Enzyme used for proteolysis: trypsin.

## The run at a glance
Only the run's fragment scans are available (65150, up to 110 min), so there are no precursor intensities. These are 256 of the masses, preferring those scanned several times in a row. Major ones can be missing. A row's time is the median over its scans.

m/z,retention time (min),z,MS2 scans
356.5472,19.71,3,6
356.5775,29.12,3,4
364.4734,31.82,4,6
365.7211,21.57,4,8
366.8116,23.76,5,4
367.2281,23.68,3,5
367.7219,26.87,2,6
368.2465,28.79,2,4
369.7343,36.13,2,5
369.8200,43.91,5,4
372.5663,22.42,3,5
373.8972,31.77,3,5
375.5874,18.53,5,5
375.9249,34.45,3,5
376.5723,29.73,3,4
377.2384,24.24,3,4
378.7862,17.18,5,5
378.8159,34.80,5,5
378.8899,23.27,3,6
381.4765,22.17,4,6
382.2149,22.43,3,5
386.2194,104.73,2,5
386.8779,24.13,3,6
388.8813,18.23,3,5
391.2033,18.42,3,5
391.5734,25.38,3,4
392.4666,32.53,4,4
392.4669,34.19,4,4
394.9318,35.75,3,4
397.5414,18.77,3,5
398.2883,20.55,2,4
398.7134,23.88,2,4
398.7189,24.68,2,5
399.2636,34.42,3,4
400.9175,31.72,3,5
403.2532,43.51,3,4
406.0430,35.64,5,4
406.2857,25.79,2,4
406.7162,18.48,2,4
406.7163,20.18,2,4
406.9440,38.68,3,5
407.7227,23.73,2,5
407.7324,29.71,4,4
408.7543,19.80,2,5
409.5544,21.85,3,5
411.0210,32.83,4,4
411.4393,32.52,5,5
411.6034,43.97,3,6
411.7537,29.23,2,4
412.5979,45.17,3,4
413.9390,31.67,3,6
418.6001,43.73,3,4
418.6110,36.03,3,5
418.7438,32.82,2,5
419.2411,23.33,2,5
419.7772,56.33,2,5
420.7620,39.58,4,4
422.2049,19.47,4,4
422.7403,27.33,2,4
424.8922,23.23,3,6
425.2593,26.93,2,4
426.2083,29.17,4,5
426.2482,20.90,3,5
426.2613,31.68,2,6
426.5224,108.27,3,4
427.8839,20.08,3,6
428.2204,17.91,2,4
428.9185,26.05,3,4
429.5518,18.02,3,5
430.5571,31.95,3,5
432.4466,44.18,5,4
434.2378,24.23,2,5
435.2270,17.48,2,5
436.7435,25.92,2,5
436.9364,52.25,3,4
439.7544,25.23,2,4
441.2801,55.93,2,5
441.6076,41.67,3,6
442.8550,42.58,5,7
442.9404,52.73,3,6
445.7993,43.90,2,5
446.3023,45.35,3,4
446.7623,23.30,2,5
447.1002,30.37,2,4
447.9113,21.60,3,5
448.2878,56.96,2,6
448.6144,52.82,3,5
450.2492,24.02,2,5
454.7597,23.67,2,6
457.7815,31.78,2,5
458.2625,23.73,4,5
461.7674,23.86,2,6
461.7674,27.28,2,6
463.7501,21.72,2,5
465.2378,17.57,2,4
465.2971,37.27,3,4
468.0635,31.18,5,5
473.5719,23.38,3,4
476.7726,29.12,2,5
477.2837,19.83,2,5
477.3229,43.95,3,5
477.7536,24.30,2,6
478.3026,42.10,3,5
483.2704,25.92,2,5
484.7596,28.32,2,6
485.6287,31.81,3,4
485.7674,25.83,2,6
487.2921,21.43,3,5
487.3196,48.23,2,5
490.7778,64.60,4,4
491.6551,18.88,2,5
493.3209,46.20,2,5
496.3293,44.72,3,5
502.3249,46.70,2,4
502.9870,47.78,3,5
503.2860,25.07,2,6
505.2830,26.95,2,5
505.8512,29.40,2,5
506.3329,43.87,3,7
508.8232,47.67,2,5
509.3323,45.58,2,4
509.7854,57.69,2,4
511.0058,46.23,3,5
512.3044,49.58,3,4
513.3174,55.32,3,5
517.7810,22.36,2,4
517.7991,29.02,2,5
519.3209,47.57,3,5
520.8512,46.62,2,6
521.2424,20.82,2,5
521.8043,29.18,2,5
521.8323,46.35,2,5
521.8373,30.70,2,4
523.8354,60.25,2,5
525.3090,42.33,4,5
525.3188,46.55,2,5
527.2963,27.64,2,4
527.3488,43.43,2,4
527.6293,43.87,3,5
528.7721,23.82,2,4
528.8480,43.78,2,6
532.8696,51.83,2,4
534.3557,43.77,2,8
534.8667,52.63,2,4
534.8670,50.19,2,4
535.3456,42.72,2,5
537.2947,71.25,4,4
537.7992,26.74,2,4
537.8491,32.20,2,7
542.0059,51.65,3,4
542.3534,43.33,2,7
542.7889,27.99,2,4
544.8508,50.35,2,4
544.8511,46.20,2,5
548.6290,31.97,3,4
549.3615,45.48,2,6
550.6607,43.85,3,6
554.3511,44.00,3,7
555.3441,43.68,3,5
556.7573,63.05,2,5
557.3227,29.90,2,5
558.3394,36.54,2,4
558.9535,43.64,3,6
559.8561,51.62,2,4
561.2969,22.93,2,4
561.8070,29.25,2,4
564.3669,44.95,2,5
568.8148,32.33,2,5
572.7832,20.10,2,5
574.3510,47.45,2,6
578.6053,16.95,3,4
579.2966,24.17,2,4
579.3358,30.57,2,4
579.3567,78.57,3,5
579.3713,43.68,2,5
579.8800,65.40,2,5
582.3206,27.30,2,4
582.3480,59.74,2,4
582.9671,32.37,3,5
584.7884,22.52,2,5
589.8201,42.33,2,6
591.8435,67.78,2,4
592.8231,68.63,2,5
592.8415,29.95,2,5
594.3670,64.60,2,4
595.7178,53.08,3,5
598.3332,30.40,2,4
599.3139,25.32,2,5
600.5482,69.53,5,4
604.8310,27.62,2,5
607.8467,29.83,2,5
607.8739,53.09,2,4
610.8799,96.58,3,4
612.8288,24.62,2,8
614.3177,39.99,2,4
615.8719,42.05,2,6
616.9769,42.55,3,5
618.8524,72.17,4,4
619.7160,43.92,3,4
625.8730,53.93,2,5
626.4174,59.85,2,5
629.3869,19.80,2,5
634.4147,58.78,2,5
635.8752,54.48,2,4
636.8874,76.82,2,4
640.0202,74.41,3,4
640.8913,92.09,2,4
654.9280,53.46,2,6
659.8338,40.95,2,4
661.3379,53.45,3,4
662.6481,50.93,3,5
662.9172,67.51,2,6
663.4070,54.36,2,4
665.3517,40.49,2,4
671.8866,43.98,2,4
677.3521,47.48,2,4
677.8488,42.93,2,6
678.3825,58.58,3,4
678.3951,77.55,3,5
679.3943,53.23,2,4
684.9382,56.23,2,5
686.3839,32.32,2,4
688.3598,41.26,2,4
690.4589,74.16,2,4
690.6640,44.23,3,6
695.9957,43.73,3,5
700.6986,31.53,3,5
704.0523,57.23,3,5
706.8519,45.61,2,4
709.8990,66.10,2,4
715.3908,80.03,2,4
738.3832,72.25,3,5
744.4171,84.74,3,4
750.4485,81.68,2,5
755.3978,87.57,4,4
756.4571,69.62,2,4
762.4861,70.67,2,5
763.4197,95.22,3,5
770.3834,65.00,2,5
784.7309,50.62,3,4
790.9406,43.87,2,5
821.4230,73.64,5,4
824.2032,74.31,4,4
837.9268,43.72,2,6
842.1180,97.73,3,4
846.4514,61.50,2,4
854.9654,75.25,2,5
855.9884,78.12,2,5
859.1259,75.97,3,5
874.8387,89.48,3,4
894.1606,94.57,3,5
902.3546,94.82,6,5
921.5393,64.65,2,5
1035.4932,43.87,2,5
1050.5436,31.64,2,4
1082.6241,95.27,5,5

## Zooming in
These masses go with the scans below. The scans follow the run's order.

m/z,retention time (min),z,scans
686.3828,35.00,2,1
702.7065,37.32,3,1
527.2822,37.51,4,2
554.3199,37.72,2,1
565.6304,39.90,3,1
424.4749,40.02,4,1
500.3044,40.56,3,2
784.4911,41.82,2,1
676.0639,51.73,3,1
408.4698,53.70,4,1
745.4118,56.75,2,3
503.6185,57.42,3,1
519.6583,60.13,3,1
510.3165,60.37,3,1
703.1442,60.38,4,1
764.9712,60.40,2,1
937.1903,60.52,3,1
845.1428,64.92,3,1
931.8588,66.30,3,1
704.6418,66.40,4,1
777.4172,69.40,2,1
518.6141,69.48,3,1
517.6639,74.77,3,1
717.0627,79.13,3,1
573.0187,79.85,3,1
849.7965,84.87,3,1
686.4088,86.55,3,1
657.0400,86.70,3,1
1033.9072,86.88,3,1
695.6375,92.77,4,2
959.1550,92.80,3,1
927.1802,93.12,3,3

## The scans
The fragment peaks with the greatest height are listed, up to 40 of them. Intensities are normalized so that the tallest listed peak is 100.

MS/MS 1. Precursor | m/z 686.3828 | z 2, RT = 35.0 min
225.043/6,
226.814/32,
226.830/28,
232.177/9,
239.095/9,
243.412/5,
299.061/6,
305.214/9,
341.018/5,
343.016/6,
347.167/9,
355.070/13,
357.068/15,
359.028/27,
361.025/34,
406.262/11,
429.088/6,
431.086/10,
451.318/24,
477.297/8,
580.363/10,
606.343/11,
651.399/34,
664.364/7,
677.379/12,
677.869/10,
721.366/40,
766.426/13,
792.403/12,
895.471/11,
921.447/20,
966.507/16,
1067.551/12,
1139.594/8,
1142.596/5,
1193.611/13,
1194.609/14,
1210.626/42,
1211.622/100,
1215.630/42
Labelled peaks: y1 (451.318), y2 (580.363), y3 (651.399), y4 (766.426), y5 (895.471), y6 (966.507), b1 (406.262), b2 (477.297), b3 (606.343), b4 (721.366), b5 (792.403), b6 (921.447), prec-18(2+) (677.379), prec-17(2+) (677.869), cleaved tag (305.214)
Ranking:
1) [+304.2071]-TAEDAQ[+0.9840]K[+304.2071] (confidence 99%)

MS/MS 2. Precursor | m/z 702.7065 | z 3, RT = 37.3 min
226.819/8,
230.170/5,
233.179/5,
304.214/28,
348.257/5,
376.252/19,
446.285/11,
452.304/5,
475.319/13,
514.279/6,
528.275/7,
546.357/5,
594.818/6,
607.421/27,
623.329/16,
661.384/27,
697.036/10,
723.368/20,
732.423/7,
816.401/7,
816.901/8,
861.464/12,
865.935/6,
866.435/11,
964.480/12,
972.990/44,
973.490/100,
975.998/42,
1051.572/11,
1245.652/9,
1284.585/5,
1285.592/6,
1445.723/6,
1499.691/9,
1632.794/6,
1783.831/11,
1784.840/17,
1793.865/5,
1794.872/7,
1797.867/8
Labelled peaks: y2 (607.421), y2(2+) (304.214), y6 (1051.572), y7(2+) (594.818), y8 (1245.652), y8(2+) (623.329), y10 (1445.723), y10(2+) (723.368), y12(2+) (816.401), y13(2+) (865.935), b1 (376.252), b2 (475.319), b3 (546.357), b4 (661.384), b5 (732.423), b6 (861.464), b8(2+) (528.275), b12 (1499.691), a1 (348.257), prec-17(3+) (697.036), y12(2+) isotope (816.901), y13(2+) isotope (866.435)
Ranking:
1) [+304.2071]-AVADAEGHAEEDK[+304.2071]R (confidence 99%)

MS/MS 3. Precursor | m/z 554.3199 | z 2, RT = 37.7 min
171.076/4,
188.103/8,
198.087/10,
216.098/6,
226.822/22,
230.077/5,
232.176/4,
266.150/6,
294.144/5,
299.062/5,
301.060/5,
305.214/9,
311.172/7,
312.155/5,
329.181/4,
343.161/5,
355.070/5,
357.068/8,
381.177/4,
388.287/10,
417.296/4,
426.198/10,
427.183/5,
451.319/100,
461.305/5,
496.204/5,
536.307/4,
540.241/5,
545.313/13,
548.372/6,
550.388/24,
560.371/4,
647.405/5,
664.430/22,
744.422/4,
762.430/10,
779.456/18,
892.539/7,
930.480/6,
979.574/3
Labelled peaks: y1 (451.319), y2 (550.388), y3 (664.430), y4 (779.456), y5 (892.539), y6 (979.574), b2 (216.098), b3 (329.181), y3-17 (647.405), y4-17 (762.430), b2-18 (198.087), b3-18 (311.172), b3-17 (312.155), b4-18 (426.198), b4-17 (427.183), b5-18 (540.241), a2 (188.103), prec-18(2+) (545.313), internal DN (230.077), internal LDN (343.161), cleaved tag (305.214)
Ranking:
1) QSLDNVK[+304.2071] (confidence 99%)

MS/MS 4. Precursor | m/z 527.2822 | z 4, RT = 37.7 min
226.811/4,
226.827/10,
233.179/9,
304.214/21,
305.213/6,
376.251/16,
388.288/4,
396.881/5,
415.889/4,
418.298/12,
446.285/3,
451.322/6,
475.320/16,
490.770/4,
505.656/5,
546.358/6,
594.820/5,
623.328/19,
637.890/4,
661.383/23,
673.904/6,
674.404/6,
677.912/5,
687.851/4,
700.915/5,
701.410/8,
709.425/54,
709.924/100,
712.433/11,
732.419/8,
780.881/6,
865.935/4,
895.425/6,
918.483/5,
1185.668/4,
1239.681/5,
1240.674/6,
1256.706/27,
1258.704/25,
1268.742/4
Same neutral mass as scan 2, in a different charge state and at about the same time. Recurring here: that scan's b2, b3, b4, b5, y2(2+), y7(2+), y8(2+) and y13(2+).
Labelled peaks: y2(2+) (304.214), y5(2+) (490.770), y7(2+) (594.820), y7(3+) (396.881), y8(2+) (623.328), y8(3+) (415.889), y9(2+) (687.851), y11(2+) (780.881), y13(2+) (865.935), b1 (376.251), b2 (475.320), b3 (546.358), b4 (661.383), b5 (732.419), b7 (918.483), cleaved tag (305.213)
Ranking:
1) [+304.2071]-AVADAEGHAEEDK[+304.2071]R (confidence 99%)

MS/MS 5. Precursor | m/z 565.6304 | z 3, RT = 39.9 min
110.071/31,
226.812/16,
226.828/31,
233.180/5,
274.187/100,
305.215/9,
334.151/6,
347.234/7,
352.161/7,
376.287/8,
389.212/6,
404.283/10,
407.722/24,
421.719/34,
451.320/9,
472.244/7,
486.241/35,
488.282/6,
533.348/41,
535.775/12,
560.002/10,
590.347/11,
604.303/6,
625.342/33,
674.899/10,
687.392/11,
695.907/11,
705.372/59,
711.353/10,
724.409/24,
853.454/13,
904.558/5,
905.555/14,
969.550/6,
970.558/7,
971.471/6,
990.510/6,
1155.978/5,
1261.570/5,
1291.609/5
Labelled peaks: y2 (274.187), y3 (389.212), y4 (488.282), y5 (625.342), y6 (724.409), y7 (853.454), y8 (990.510), y11 (1291.609), b1 (404.283), b3 (590.347), b4 (705.372), b5(2+) (421.719), b6 (971.471), b6(2+) (486.241), b7(2+) (535.775), b8(2+) (604.303), b10(2+) (711.353), a1 (376.287), internal HVD (352.161), H immonium (110.071), cleaved tag (305.215)
Ranking:
1) [+304.2071]-VGEDHEVHVDVR (confidence 99%)

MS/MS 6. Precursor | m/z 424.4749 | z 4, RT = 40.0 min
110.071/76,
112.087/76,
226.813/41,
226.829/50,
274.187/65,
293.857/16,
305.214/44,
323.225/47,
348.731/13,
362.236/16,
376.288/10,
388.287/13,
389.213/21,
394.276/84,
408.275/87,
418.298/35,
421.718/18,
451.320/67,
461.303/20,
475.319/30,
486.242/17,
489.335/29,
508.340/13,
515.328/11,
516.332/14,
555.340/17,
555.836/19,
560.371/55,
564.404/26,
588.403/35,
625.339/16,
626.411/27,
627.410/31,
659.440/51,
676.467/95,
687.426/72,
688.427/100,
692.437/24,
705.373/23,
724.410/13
Same neutral mass as scan 5, at another charge and at about the same time. Recurring here: that scan's b4, b5(2+), b6(2+), y2, y3, y5 and y6.
Labelled peaks: y2 (274.187), y3 (389.213), y5 (625.339), y6 (724.410), b2 (461.303), b4 (705.373), b5(2+) (421.718), b6(2+) (486.242), a1 (376.288), H immonium (110.071), R-17 immonium (112.087), cleaved tag (305.214)
Ranking:
1) [+304.2071]-VGEDHEVHVDVR (confidence 99%)

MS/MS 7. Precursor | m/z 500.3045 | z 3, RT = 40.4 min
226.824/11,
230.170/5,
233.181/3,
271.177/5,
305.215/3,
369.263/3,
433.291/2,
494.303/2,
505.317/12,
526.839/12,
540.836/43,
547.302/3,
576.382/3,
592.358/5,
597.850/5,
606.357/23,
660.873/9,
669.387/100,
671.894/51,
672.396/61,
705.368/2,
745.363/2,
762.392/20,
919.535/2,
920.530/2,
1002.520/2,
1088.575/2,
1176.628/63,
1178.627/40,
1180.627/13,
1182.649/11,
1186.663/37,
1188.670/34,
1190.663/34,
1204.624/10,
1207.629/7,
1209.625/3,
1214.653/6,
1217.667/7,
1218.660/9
Labelled peaks: y5 (547.302), y7 (705.368), y8 (762.392), b1(2+) (369.263), b3(2+) (433.291), b5(2+) (505.317), b6(2+) (540.836), b7(2+) (606.357), y2-17 (271.177), y8-17 (745.363), prec-18(3+) (494.303), cleaved tag (305.215)
Ranking:
1) [+304.2071]-K[+304.2071]GASGAMIR (confidence 99%)

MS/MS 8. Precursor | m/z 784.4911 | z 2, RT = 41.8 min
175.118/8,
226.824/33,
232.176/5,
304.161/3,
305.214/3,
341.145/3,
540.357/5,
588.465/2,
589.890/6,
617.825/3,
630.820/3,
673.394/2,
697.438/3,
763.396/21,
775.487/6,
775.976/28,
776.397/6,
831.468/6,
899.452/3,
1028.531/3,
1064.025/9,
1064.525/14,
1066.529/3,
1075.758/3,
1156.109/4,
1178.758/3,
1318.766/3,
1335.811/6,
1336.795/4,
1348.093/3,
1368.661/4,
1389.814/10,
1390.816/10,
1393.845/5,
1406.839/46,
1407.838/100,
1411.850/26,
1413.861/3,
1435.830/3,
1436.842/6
Labelled peaks: y1 (175.118), y6 (673.394), y8 (831.468), b5(2+) (540.357), b6 (1178.758), b6(2+) (589.890), b8 (1393.845), b8(2+) (697.438), prec-18(2+) (775.487), prec-17(2+) (775.976), cleaved tag (305.214)
Ranking:
1) [+304.2071]-K[+304.2071]ASAIVTNR (confidence 98%)

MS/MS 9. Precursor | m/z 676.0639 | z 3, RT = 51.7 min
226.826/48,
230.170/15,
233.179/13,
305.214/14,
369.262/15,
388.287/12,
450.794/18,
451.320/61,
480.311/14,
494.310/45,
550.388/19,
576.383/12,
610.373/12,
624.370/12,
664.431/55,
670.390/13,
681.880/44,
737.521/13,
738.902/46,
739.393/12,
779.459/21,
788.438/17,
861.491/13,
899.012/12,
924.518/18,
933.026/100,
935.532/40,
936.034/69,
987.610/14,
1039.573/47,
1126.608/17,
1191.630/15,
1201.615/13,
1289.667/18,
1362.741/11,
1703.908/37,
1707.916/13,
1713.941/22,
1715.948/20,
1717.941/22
Labelled peaks: y1 (451.320), y2 (550.388), y3 (664.431), y4 (779.459), y6 (1039.573), y7 (1126.608), y8 (1289.667), b1 (737.521), b1(2+) (369.262), b2(2+) (450.794), b3 (987.610), b3(2+) (494.310), b5(2+) (624.370), b6(2+) (681.880), b7(2+) (738.902), b8(2+) (788.438), y5-18 (924.518), prec-17(3+) (670.390), cleaved tag (305.214)
Ranking:
1) [+304.2071]-K[+304.2071]YSPYDNVK[+304.2071] (confidence 99%)

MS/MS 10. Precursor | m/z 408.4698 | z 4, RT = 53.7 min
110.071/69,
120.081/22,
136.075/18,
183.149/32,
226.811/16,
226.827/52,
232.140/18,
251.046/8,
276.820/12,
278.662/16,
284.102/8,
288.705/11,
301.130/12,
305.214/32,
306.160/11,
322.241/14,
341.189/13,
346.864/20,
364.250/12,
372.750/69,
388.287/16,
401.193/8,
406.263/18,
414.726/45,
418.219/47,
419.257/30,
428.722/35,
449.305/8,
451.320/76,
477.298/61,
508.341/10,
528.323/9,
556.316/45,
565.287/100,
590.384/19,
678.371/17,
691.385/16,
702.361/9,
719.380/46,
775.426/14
Labelled peaks: y2 (232.140), y3 (418.219), y4 (565.287), y5 (678.371), y6 (775.426), b1 (419.257), b2 (556.316), b2(2+) (278.662), b3 (719.380), b4(2+) (428.722), y3-17 (401.193), a2 (528.323), a3 (691.385), internal HY (301.130), H immonium (110.071), F immonium (120.081), Y immonium (136.075), cleaved tag (305.214)
Ranking:
1) [+304.2071]-NHYHPIFWGR (confidence 99%)

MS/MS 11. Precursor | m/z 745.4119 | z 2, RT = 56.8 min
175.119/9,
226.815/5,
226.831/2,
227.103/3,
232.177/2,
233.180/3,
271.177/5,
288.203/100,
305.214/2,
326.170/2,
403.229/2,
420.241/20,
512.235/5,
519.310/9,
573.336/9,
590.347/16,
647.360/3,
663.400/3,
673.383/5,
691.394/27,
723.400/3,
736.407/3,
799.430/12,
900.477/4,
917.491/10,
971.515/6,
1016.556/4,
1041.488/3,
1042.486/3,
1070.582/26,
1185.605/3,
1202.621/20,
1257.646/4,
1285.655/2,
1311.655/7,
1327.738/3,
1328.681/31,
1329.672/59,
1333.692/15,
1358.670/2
Labelled peaks: y1 (175.119), y2 (288.203), y3 (403.229), y5 (573.336), y7 (799.430), y8 (900.477), y9 (971.515), y10 (1070.582), b1 (420.241), b2 (519.310), b3 (590.347), b4 (691.394), b6 (917.491), b7 (1016.556), b9 (1202.621), y2-17 (271.177), b4-18 (673.383), a4 (663.400), prec-18(2+) (736.407), internal PE (227.103), internal PEV (326.170), internal PEVAD (512.235), cleaved tag (305.214)
Ranking:
1) [+304.2071]-DVATPEVADIR (confidence 99%)

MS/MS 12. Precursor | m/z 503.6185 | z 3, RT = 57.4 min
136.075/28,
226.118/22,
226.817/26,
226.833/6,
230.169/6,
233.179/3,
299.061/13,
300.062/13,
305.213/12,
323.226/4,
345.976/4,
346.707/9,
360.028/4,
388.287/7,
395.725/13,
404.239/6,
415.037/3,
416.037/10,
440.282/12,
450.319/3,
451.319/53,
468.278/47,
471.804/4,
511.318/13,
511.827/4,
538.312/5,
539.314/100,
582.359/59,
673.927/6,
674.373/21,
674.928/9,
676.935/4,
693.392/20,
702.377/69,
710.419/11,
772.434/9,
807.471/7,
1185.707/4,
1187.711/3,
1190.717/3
Labelled peaks: y1 (451.319), y2 (582.359), y3 (710.419), y4 (807.471), y4(2+) (404.239), b1 (468.278), b2 (539.314), b3 (702.377), y3-17 (693.392), y4-17(2+) (395.725), a1 (440.282), a2 (511.318), internal PQ (226.118), Y immonium (136.075), cleaved tag (305.213)
Ranking:
1) [+304.2071]-YAYPQMK[+304.2071] (confidence 99%)

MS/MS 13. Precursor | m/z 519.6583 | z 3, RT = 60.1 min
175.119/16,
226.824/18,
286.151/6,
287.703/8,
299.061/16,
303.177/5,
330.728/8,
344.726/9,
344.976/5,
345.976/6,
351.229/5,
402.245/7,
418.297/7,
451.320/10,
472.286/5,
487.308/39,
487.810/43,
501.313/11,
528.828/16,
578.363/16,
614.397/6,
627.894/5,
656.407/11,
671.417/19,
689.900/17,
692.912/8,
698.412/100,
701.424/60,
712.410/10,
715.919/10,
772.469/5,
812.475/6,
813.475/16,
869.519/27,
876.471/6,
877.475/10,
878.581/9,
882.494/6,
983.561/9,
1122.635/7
Labelled peaks: y1 (175.119), y3 (303.177), y4 (402.245), y5 (501.313), y6 (614.397), y7 (701.424), y8 (772.469), y9 (869.519), y10 (983.561), b1 (418.297), b2(2+) (287.703), b3(2+) (344.726), b6(2+) (472.286), b7(2+) (528.828), b8(2+) (578.363), b9(2+) (627.894), b10(2+) (656.407), y3-17 (286.151), y11-17 (1122.635), b3-17 (671.417)
Ranking:
1) [+304.2071]-IRNPASLVVGAR (confidence 99%)

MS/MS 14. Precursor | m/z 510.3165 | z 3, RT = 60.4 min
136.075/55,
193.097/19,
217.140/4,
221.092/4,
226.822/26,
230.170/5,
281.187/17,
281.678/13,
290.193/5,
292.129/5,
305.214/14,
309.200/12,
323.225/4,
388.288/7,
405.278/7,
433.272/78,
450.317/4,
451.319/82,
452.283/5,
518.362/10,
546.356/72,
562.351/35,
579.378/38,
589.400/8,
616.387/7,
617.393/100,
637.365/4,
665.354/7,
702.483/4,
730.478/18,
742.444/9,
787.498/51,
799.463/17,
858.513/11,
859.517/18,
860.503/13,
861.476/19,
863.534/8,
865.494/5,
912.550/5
Labelled peaks: y1 (451.319), y2 (579.378), y2(2+) (290.193), y3 (742.444), y4 (799.463), y5 (912.550), b1 (433.272), b2 (546.356), b3 (617.393), b4 (730.478), b5 (787.498), y2-17 (562.351), y2-17(2+) (281.678), a1 (405.278), a2 (518.362), a3 (589.400), a4 (702.483), internal GY-28 (193.097), internal GY (221.092), internal YQ (292.129), Y immonium (136.075), cleaved tag (305.214)
Ranking:
1) [+304.2071]-QIALGYQK[+304.2071] (confidence 99%)

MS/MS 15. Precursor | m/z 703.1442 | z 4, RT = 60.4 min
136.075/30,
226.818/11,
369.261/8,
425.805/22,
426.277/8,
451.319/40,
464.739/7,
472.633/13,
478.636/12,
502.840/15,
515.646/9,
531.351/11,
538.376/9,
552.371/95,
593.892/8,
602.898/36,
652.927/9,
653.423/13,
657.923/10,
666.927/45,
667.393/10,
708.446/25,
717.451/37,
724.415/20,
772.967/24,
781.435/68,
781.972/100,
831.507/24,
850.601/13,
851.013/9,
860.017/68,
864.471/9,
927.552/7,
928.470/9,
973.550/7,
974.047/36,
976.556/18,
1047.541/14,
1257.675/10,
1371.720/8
Labelled peaks: y1 (451.319), y2 (552.371), y3 (667.393), y4 (724.415), y5 (781.435), y6 (928.470), y6(2+) (464.739), b1(2+) (369.261), b2 (850.601), b2(2+) (425.805), b4(2+) (502.840), b6(2+) (602.898), b7(2+) (666.927), b8(2+) (717.451), b9(2+) (781.972), b10(2+) (831.507), b11(2+) (860.017), y6-64 (864.471), b6-18(2+) (593.892), b7-18(2+) (657.923), b8-18(2+) (708.446), b9-18(2+) (772.967), b11-18(2+) (851.013), Y immonium (136.075)
Ranking:
1) [+304.2071]-K[+304.2071]LPGVTQTEVGYM[+15.9949]GGDTK[+304.2071] (confidence 99%)

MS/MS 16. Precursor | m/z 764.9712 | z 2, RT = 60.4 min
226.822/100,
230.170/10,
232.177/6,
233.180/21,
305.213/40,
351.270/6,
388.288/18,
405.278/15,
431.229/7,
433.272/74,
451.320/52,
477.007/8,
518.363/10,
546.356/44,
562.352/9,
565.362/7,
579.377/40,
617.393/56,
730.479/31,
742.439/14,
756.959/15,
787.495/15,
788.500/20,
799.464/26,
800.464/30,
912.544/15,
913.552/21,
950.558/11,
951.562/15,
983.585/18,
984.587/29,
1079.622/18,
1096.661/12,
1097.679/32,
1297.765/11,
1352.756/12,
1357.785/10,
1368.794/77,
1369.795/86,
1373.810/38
The same neutral mass as scan 14, in a different charge state and at about the same time. Recurring here: that scan's b3, b4, b5, y1, y2, y3, y4 and y5.
Labelled peaks: y1 (451.320), y2 (579.377), y3 (742.439), y4 (799.464), y5 (912.544), y6 (983.585), y7 (1096.661), b1 (433.272), b2 (546.356), b3 (617.393), b4 (730.479), b5 (787.495), b6 (950.558), y2-17 (562.352), a1 (405.278), a2 (518.363), cleaved tag (305.213)
Ranking:
1) [+304.2071]-QIALGYQK[+304.2071] (confidence 99%)

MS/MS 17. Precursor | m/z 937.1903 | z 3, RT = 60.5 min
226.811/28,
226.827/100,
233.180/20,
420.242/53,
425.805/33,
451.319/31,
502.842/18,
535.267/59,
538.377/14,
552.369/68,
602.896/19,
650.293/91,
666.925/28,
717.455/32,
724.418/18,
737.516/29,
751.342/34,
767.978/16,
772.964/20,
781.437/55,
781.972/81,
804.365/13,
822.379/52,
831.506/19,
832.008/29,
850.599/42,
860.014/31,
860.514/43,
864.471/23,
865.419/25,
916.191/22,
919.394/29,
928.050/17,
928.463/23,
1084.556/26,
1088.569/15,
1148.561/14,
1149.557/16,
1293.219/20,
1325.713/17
The same neutral mass as scan 15, in a different charge state and at about the same time. The peaks in common include scan 15's b9(2+), b10(2+), b11(2+), y1, y2, y4, y5 and y6.
Labelled peaks: y1 (451.319), y2 (552.369), y4 (724.418), y5 (781.437), y6 (928.463), y8 (1148.561), b1 (737.516), b2 (850.599), b2(2+) (425.805), b4(2+) (502.842), b6(2+) (602.896), b7(2+) (666.925), b8(2+) (717.455), b9(2+) (781.972), b10(2+) (831.506), b11(2+) (860.014), y6-64 (864.471), y8-64 (1084.556), b9-18(2+) (772.964), b10(2+) isotope (832.008), b11(2+) isotope (860.514), y8 isotope (1149.557)
Ranking:
1) [+304.2071]-K[+304.2071]LPGVTQTEVGYM[+15.9949]GGDTK[+304.2071] (confidence 99%)

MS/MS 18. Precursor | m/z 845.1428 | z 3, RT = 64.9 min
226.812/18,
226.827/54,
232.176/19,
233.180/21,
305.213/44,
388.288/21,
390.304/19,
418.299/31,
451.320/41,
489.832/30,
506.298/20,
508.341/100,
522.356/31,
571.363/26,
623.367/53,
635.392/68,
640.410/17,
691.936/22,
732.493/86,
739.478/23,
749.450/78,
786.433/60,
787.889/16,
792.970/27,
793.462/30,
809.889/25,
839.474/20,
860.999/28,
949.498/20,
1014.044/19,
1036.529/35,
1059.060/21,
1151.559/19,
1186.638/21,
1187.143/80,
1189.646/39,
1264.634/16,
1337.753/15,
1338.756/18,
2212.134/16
Labelled peaks: y1 (451.320), y2 (508.341), y3 (623.367), y4 (786.433), y5 (949.498), y6 (1036.529), y7 (1151.559), y8 (1264.634), b1 (418.299), b3(2+) (489.832), b4(2+) (571.363), b5(2+) (635.392), b6(2+) (691.936), b7(2+) (749.450), b8(2+) (792.970), a1 (390.304), prec-17(3+) (839.474), cleaved tag (305.213)
Ranking:
1) [+304.2071]-IK[+304.2071]QYQLDSYYDGK[+304.2071] (confidence 99%)

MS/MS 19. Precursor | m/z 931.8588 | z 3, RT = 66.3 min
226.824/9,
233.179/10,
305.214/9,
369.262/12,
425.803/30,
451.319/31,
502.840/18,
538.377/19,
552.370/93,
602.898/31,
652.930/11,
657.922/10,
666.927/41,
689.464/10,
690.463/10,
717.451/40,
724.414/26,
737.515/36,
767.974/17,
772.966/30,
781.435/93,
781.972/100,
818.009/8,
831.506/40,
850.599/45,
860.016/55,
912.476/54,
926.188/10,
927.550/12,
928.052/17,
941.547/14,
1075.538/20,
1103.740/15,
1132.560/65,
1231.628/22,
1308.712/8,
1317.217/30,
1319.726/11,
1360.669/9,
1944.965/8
Relative to scan 15, the neutral mass is about 15.99 Da lighter. Shared peaks include scan 15's b8(2+), b9(2+), b10(2+), b11(2+), y1, y2, y4 and y5. Shifted by that mass: scan 15's y6 to 912.476.
Labelled peaks: y1 (451.319), y2 (552.370), y4 (724.414), y5 (781.435), y6 (912.476), y7 (1075.538), y8 (1132.560), y9 (1231.628), y10 (1360.669), b1 (737.515), b1(2+) (369.262), b2 (850.599), b2(2+) (425.803), b4(2+) (502.840), b5 (1103.740), b6(2+) (602.898), b7(2+) (666.927), b8(2+) (717.451), b9(2+) (781.972), b10(2+) (831.506), b11(2+) (860.016), b12(2+) (941.547), b7-18(2+) (657.922), b9-18(2+) (772.966), prec-17(3+) (926.188), cleaved tag (305.214)
Ranking:
1) [+304.2071]-K[+304.2071]LPGVTQTEVGYMGGDTK[+304.2071] (confidence 99%)

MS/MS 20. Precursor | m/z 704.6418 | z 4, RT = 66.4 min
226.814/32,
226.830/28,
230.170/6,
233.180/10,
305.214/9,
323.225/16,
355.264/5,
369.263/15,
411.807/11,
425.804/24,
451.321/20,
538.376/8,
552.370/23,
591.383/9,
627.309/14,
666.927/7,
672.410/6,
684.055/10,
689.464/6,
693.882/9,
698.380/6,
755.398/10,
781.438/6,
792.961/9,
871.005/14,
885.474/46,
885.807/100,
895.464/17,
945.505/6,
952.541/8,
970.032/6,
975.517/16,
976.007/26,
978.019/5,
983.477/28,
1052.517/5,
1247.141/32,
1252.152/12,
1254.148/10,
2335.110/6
Relative to scan 19, this peptide measures about 21.98 Da heavier. Shared peaks include scan 19's b1(2+), b2(2+), b7(2+), y1, y2 and y5. Moved by the same mass, divided by the ion's charge: scan 19's b9(2+) to 792.961, b11(2+) to 871.005, b12(2+) to 952.541.
Labelled peaks: y1 (451.321), y2 (552.370), y5 (781.438), y16(2+) (983.477), b1(2+) (369.263), b2(2+) (425.804), b7(2+) (666.927), b9(2+) (792.961), b11(2+) (871.005), b12(2+) (952.541), cleaved tag (305.214)
Ranking:
1) [+304.2071]-K[+304.2071]LPGVTQTEVGYMGGDTK[+304.2071] with a sodium ion in place of a proton (+21.982 Da); the site is not settled (confidence 90%)

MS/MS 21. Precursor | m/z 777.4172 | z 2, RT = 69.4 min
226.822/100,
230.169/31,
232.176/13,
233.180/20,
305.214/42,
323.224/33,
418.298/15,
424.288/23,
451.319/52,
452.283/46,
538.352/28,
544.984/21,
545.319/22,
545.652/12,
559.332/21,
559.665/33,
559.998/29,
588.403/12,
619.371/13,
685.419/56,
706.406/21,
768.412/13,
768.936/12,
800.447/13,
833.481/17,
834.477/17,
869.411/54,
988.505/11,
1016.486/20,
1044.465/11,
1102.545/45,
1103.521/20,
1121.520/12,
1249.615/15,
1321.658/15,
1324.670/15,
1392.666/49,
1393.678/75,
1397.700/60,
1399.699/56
Labelled peaks: y1 (451.319), y2 (538.352), y3 (685.419), y4 (800.447), y6 (988.505), y8 (1102.545), b1 (452.283), b6 (869.411), b7 (1016.486), b8 (1103.521), a1 (424.288), prec-18(2+) (768.412), cleaved tag (305.214)
Ranking:
1) [+304.2071]-FGGGMDFSK[+304.2071] (confidence 99%)

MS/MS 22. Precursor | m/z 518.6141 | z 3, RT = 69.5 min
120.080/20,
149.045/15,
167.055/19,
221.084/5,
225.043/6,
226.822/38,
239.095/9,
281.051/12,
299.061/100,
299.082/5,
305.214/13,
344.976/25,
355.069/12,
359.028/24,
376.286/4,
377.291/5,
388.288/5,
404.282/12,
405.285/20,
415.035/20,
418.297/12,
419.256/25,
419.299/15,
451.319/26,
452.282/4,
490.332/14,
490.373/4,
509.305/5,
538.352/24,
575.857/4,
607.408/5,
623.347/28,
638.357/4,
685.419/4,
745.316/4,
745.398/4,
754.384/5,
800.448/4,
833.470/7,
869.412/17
The same neutral mass as scan 21, at another charge and at about the same time. Shared peaks include that scan's b1, b6, y1, y2, y3 and y4.
Labelled peaks: y1 (451.319), y2 (538.352), y3 (685.419), y4 (800.448), b1 (452.282), b2 (509.305), b4 (623.347), b5 (754.384), b6 (869.412), F immonium (120.080), cleaved tag (305.214)
Ranking:
1) [+304.2071]-FGGGMDFSK[+304.2071] (confidence 99%)

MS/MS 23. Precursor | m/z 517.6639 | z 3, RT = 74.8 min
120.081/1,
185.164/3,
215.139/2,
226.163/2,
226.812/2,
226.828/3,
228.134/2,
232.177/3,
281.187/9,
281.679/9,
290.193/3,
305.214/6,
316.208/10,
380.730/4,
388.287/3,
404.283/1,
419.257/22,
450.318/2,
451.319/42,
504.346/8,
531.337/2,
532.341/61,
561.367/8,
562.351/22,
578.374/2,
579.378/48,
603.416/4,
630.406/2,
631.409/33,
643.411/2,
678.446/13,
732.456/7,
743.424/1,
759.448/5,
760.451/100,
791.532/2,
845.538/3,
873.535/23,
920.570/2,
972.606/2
Labelled peaks: y1 (451.319), y1(2+) (226.163), y2 (579.378), y2(2+) (290.193), y3 (678.446), y4 (791.532), y5 (920.570), b1 (419.257), b2 (532.341), b3 (631.409), b4 (760.451), b5 (873.535), b6 (972.606), y2-18 (561.367), y2-17 (562.351), y2-17(2+) (281.679), b4-17 (743.424), a2 (504.346), a3 (603.416), a4 (732.456), a5 (845.538), internal VQ (228.134), cleaved tag (305.214)
Ranking:
1) [+304.2071]-NLVELVQK[+304.2071] (confidence 99%)

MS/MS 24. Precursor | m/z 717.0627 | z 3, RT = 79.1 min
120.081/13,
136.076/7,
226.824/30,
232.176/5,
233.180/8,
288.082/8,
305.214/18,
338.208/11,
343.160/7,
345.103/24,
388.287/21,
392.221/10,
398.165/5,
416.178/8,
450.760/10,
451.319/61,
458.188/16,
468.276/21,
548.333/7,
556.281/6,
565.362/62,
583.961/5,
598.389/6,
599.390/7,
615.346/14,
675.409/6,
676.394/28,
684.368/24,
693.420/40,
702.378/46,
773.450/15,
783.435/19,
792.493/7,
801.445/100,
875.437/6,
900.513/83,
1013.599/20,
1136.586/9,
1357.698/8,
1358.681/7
Labelled peaks: y1 (451.319), y2 (565.362), y3 (693.420), y4 (792.493), y8 (1136.586), b1 (468.276), b2 (615.346), b3 (702.378), b4 (801.445), b5 (900.513), b6 (1013.599), b10 (1357.698), y2-17 (548.333), y3-18 (675.409), y3-17 (676.394), b3-18 (684.368), b4-18 (783.435), a4 (773.450), internal GDD (288.082), internal DVQ (343.160), internal GGDD (345.103), internal DDVQ (458.188), F immonium (120.081), Y immonium (136.076), cleaved tag (305.214)
Ranking:
1) [+304.2071]-YFSVVIGGDDVQNK[+304.2071] (confidence 99%)

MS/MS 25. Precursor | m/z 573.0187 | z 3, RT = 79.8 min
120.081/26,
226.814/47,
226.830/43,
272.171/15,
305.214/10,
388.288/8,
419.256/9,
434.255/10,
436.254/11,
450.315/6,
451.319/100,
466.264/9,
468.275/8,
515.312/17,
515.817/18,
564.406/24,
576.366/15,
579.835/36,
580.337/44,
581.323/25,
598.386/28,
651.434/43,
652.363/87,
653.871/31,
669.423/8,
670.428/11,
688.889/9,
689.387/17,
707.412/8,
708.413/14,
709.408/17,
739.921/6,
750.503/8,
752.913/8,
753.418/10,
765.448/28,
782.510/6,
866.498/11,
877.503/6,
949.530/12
Labelled peaks: y1 (451.319), y2 (564.406), y3 (651.434), y4 (750.503), b1 (434.255), b2 (581.323), b3 (652.363), b4 (765.448), b5 (866.498), b6-18 (949.530), F immonium (120.081), cleaved tag (305.214)
Ranking:
1) [+304.2071]-EFAITTVSLK[+304.2071] (confidence 99%)

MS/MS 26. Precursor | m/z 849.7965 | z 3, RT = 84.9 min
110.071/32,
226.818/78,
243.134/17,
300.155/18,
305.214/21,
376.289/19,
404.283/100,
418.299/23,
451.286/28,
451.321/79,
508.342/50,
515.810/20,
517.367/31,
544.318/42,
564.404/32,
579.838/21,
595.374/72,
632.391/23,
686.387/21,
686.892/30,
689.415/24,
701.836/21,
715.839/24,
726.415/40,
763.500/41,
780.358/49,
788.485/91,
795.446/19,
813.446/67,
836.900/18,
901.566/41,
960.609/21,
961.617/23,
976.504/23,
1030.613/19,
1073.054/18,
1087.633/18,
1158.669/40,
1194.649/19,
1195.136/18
Labelled peaks: y1 (451.321), y2 (564.404), y4 (763.500), b1 (404.283), a1 (376.289), H immonium (110.071), cleaved tag (305.214)
Ranking:
1) [+304.2071]-VPWC[+57.0215]EAGMGHELLAQLK[+304.2071] (confidence 90%)

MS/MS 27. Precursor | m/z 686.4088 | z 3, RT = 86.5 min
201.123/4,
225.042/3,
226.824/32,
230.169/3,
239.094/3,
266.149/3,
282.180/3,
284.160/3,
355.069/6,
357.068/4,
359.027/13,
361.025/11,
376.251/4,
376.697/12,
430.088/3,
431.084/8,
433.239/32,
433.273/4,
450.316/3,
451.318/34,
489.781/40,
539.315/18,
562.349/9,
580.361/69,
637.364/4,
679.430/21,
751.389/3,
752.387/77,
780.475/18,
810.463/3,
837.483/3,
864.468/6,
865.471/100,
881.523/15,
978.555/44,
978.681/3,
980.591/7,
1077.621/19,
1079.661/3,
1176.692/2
Labelled peaks: y1 (451.318), y2 (580.361), y3 (679.430), y4 (780.475), y5 (881.523), y6 (980.591), y7 (1079.661), b1 (376.251), b2 (433.273), b4 (637.364), b5 (752.387), b6 (865.471), b7 (978.555), b8 (1077.621), b9 (1176.692), y2-18 (562.349), internal VT (201.123)
Ranking:
1) [+304.2071]-AGFGDLIVVTTVEK[+304.2071] (confidence 99%)

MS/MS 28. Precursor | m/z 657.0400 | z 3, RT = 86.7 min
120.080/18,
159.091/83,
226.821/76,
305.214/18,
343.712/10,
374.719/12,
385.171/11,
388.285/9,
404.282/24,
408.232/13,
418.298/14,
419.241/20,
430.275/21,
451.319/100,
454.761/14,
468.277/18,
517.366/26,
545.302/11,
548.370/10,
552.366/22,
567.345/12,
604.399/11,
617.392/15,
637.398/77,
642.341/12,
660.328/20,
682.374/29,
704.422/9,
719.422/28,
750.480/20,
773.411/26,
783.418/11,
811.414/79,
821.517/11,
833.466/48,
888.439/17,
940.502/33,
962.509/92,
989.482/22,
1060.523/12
Labelled peaks: y1 (451.319), y2 (637.398), y3 (750.480), y4 (821.517), y10(2+) (783.418), b1 (404.282), b2 (517.366), b3 (604.399), b4 (719.422), b5 (833.466), b6 (962.509), W immonium (159.091), cleaved tag (305.214)
Ranking:
1) [+304.2071]-VLSDNEWAIWK[+304.2071] (confidence 99%)
Another precursor seems to contribute: [+304.2071]-YVDEVATDLDDALAR [z=3] - y4 (430.275), y5 (545.302), b2 (567.345), y6 (660.328), b3 (682.374), y7 (773.411), b4 (811.414), y8 (888.439), y9 (989.482), y10 (1060.523)

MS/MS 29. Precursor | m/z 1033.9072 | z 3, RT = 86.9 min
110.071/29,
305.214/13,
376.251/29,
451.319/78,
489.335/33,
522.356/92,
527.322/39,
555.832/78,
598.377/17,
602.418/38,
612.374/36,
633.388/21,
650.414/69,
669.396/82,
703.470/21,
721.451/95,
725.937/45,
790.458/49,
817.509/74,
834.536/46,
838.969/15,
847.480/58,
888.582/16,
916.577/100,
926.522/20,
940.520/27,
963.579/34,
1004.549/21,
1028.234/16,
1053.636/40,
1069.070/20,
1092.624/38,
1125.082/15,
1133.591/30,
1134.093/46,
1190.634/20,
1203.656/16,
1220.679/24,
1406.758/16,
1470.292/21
Labelled peaks: y1 (451.319), y2 (522.356), y3 (650.414), y4 (721.451), y5 (834.536), y6 (963.579), y7 (1092.624), y8 (1220.679), y9 (1406.758), b1 (376.251), b2 (489.335), b3 (602.418), b4 (703.470), b5 (817.509), b6 (916.577), b7 (1053.636), b7(2+) (527.322), b8(2+) (555.832), b9(2+) (612.374), b10(2+) (669.396), b11(2+) (725.937), b12(2+) (790.458), b13(2+) (847.480), b14(2+) (940.520), b15(2+) (1004.549), b16(2+) (1069.070), b17(2+) (1133.591), y3-17 (633.388), y8-17 (1203.656), b13-17(2+) (838.969), b17-17(2+) (1125.082), a6 (888.582), prec-17(3+) (1028.234), H immonium (110.071), cleaved tag (305.214), b17(2+) isotope (1134.093)
Ranking:
1) [+304.2071]-ALLTNVHGLNLENWQEELAQAK[+304.2071] (confidence 99%)

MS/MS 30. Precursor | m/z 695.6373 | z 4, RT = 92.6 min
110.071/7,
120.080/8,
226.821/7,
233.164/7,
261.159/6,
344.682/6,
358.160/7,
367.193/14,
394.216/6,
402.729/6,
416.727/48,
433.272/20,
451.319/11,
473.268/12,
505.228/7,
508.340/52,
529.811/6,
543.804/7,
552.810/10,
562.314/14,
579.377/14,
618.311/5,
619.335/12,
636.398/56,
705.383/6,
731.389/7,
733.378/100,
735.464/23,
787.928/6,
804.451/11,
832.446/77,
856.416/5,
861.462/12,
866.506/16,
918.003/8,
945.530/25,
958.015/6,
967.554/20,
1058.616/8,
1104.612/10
Labelled peaks: y1 (451.319), y2 (508.340), y3 (579.377), y4 (636.398), y5 (735.464), y6 (866.506), y7 (967.554), y8 (1104.612), y8(2+) (552.810), y11(2+) (731.389), y12(2+) (787.928), y13(2+) (861.462), y14(2+) (918.003), b1 (433.272), b2 (562.314), b3 (619.335), b4 (733.378), b5 (832.446), b6 (945.530), b7 (1058.616), y8-18(2+) (543.804), a4 (705.383), a5 (804.451), internal LF-28 (233.164), internal LF (261.159), internal IDE (358.160), internal FIDE (505.228), H immonium (110.071), F immonium (120.080)
Ranking:
1) [+304.2071]-QEGNVILFIDELHTMVGAGK[+304.2071] (confidence 99%)

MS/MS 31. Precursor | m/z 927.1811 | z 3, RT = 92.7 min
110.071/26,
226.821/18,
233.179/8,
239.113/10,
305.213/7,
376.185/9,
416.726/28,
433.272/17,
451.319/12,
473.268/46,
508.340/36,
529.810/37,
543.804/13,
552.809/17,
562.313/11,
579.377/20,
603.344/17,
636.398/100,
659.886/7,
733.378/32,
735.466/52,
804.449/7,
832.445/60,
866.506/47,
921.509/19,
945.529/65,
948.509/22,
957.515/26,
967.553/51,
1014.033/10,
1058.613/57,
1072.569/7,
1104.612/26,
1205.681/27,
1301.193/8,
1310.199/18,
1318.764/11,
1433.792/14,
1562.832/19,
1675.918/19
The same neutral mass as scan 30, in a different charge state and at about the same time. The peaks in common include scan 30's y2, y3, y4, y5, y6, y7, y8 and y8(2+).
Labelled peaks: y1 (451.319), y2 (508.340), y3 (579.377), y4 (636.398), y5 (735.466), y6 (866.506), y7 (967.553), y8 (1104.612), y8(2+) (552.809), b1 (433.272), b2 (562.313), b4 (733.378), b5 (832.445), b6 (945.529), b7 (1058.613), b8 (1205.681), b9 (1318.764), b10 (1433.792), b11 (1562.832), b12 (1675.918), b14(2+) (957.515), b16(2+) (1072.569), y8-18(2+) (543.804), b14-18(2+) (948.509), b15-18(2+) (1014.033), a5 (804.449), prec-17(3+) (921.509), internal HT (239.113), internal FID (376.185), H immonium (110.071), cleaved tag (305.213)
Ranking:
1) [+304.2071]-QEGNVILFIDELHTMVGAGK[+304.2071] (confidence 99%)

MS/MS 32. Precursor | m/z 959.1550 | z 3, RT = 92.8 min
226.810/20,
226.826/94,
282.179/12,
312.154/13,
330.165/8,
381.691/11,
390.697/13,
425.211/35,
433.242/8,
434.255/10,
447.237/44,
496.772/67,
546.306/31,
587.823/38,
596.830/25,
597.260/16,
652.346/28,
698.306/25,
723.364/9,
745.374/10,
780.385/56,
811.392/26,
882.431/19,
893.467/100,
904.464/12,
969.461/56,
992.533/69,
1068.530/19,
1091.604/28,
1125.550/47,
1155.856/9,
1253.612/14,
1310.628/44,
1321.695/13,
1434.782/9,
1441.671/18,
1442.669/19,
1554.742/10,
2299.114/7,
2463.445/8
Labelled peaks: y3 (425.211), y5 (597.260), y6 (698.306), y7 (811.392), y8 (882.431), y9 (969.461), y10 (1068.530), y11 (1125.550), y12 (1253.612), y13 (1310.628), y14 (1441.671), y15 (1554.742), b1 (434.255), b4 (723.364), b5 (780.385), b6 (893.467), b7 (992.533), b8 (1091.604), b10 (1321.695), b11 (1434.782), internal VTE-18 (312.154), internal VTE (330.165), y14 isotope (1442.669)
Ranking:
1) [+304.2071]-EMGTGLVVTELMGQGVSAITGDYSR (confidence 99%)

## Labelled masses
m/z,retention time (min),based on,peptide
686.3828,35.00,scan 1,[+304.2071]-TAEDAQ[+0.9840]K[+304.2071]
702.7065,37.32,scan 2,[+304.2071]-AVADAEGHAEEDK[+304.2071]R
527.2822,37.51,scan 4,[+304.2071]-AVADAEGHAEEDK[+304.2071]R
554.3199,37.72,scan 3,QSLDNVK[+304.2071]
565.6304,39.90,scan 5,[+304.2071]-VGEDHEVHVDVR
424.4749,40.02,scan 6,[+304.2071]-VGEDHEVHVDVR
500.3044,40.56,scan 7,[+304.2071]-K[+304.2071]GASGAMIR
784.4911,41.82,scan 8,[+304.2071]-K[+304.2071]ASAIVTNR
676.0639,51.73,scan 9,[+304.2071]-K[+304.2071]YSPYDNVK[+304.2071]
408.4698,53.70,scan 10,[+304.2071]-NHYHPIFWGR
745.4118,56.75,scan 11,[+304.2071]-DVATPEVADIR
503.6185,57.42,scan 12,[+304.2071]-YAYPQMK[+304.2071]
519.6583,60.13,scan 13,[+304.2071]-IRNPASLVVGAR
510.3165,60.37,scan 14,[+304.2071]-QIALGYQK[+304.2071]
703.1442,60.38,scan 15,[+304.2071]-K[+304.2071]LPGVTQTEVGYM[+15.9949]GGDTK[+304.2071]
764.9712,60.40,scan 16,[+304.2071]-QIALGYQK[+304.2071]
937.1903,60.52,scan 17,[+304.2071]-K[+304.2071]LPGVTQTEVGYM[+15.9949]GGDTK[+304.2071]
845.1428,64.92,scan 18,[+304.2071]-IK[+304.2071]QYQLDSYYDGK[+304.2071]
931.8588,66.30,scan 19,[+304.2071]-K[+304.2071]LPGVTQTEVGYMGGDTK[+304.2071]
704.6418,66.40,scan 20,[+304.2071]-K[+304.2071]LPGVTQTEVGYMGGDTK[+304.2071] + a sodium ion in place of a proton (+21.982 Da) (site open)
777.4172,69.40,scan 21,[+304.2071]-FGGGMDFSK[+304.2071]
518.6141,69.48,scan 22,[+304.2071]-FGGGMDFSK[+304.2071]
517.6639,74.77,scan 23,[+304.2071]-NLVELVQK[+304.2071]
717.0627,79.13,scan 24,[+304.2071]-YFSVVIGGDDVQNK[+304.2071]
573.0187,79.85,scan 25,[+304.2071]-EFAITTVSLK[+304.2071]
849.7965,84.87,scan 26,[+304.2071]-VPWC[+57.0215]EAGMGHELLAQLK[+304.2071]
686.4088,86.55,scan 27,[+304.2071]-AGFGDLIVVTTVEK[+304.2071]
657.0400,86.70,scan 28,[+304.2071]-VLSDNEWAIWK[+304.2071]
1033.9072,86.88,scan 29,[+304.2071]-ALLTNVHGLNLENWQEELAQAK[+304.2071]
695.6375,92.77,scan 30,[+304.2071]-QEGNVILFIDELHTMVGAGK[+304.2071]
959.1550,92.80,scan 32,[+304.2071]-EMGTGLVVTELMGQGVSAITGDYSR
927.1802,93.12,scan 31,[+304.2071]-QEGNVILFIDELHTMVGAGK[+304.2071]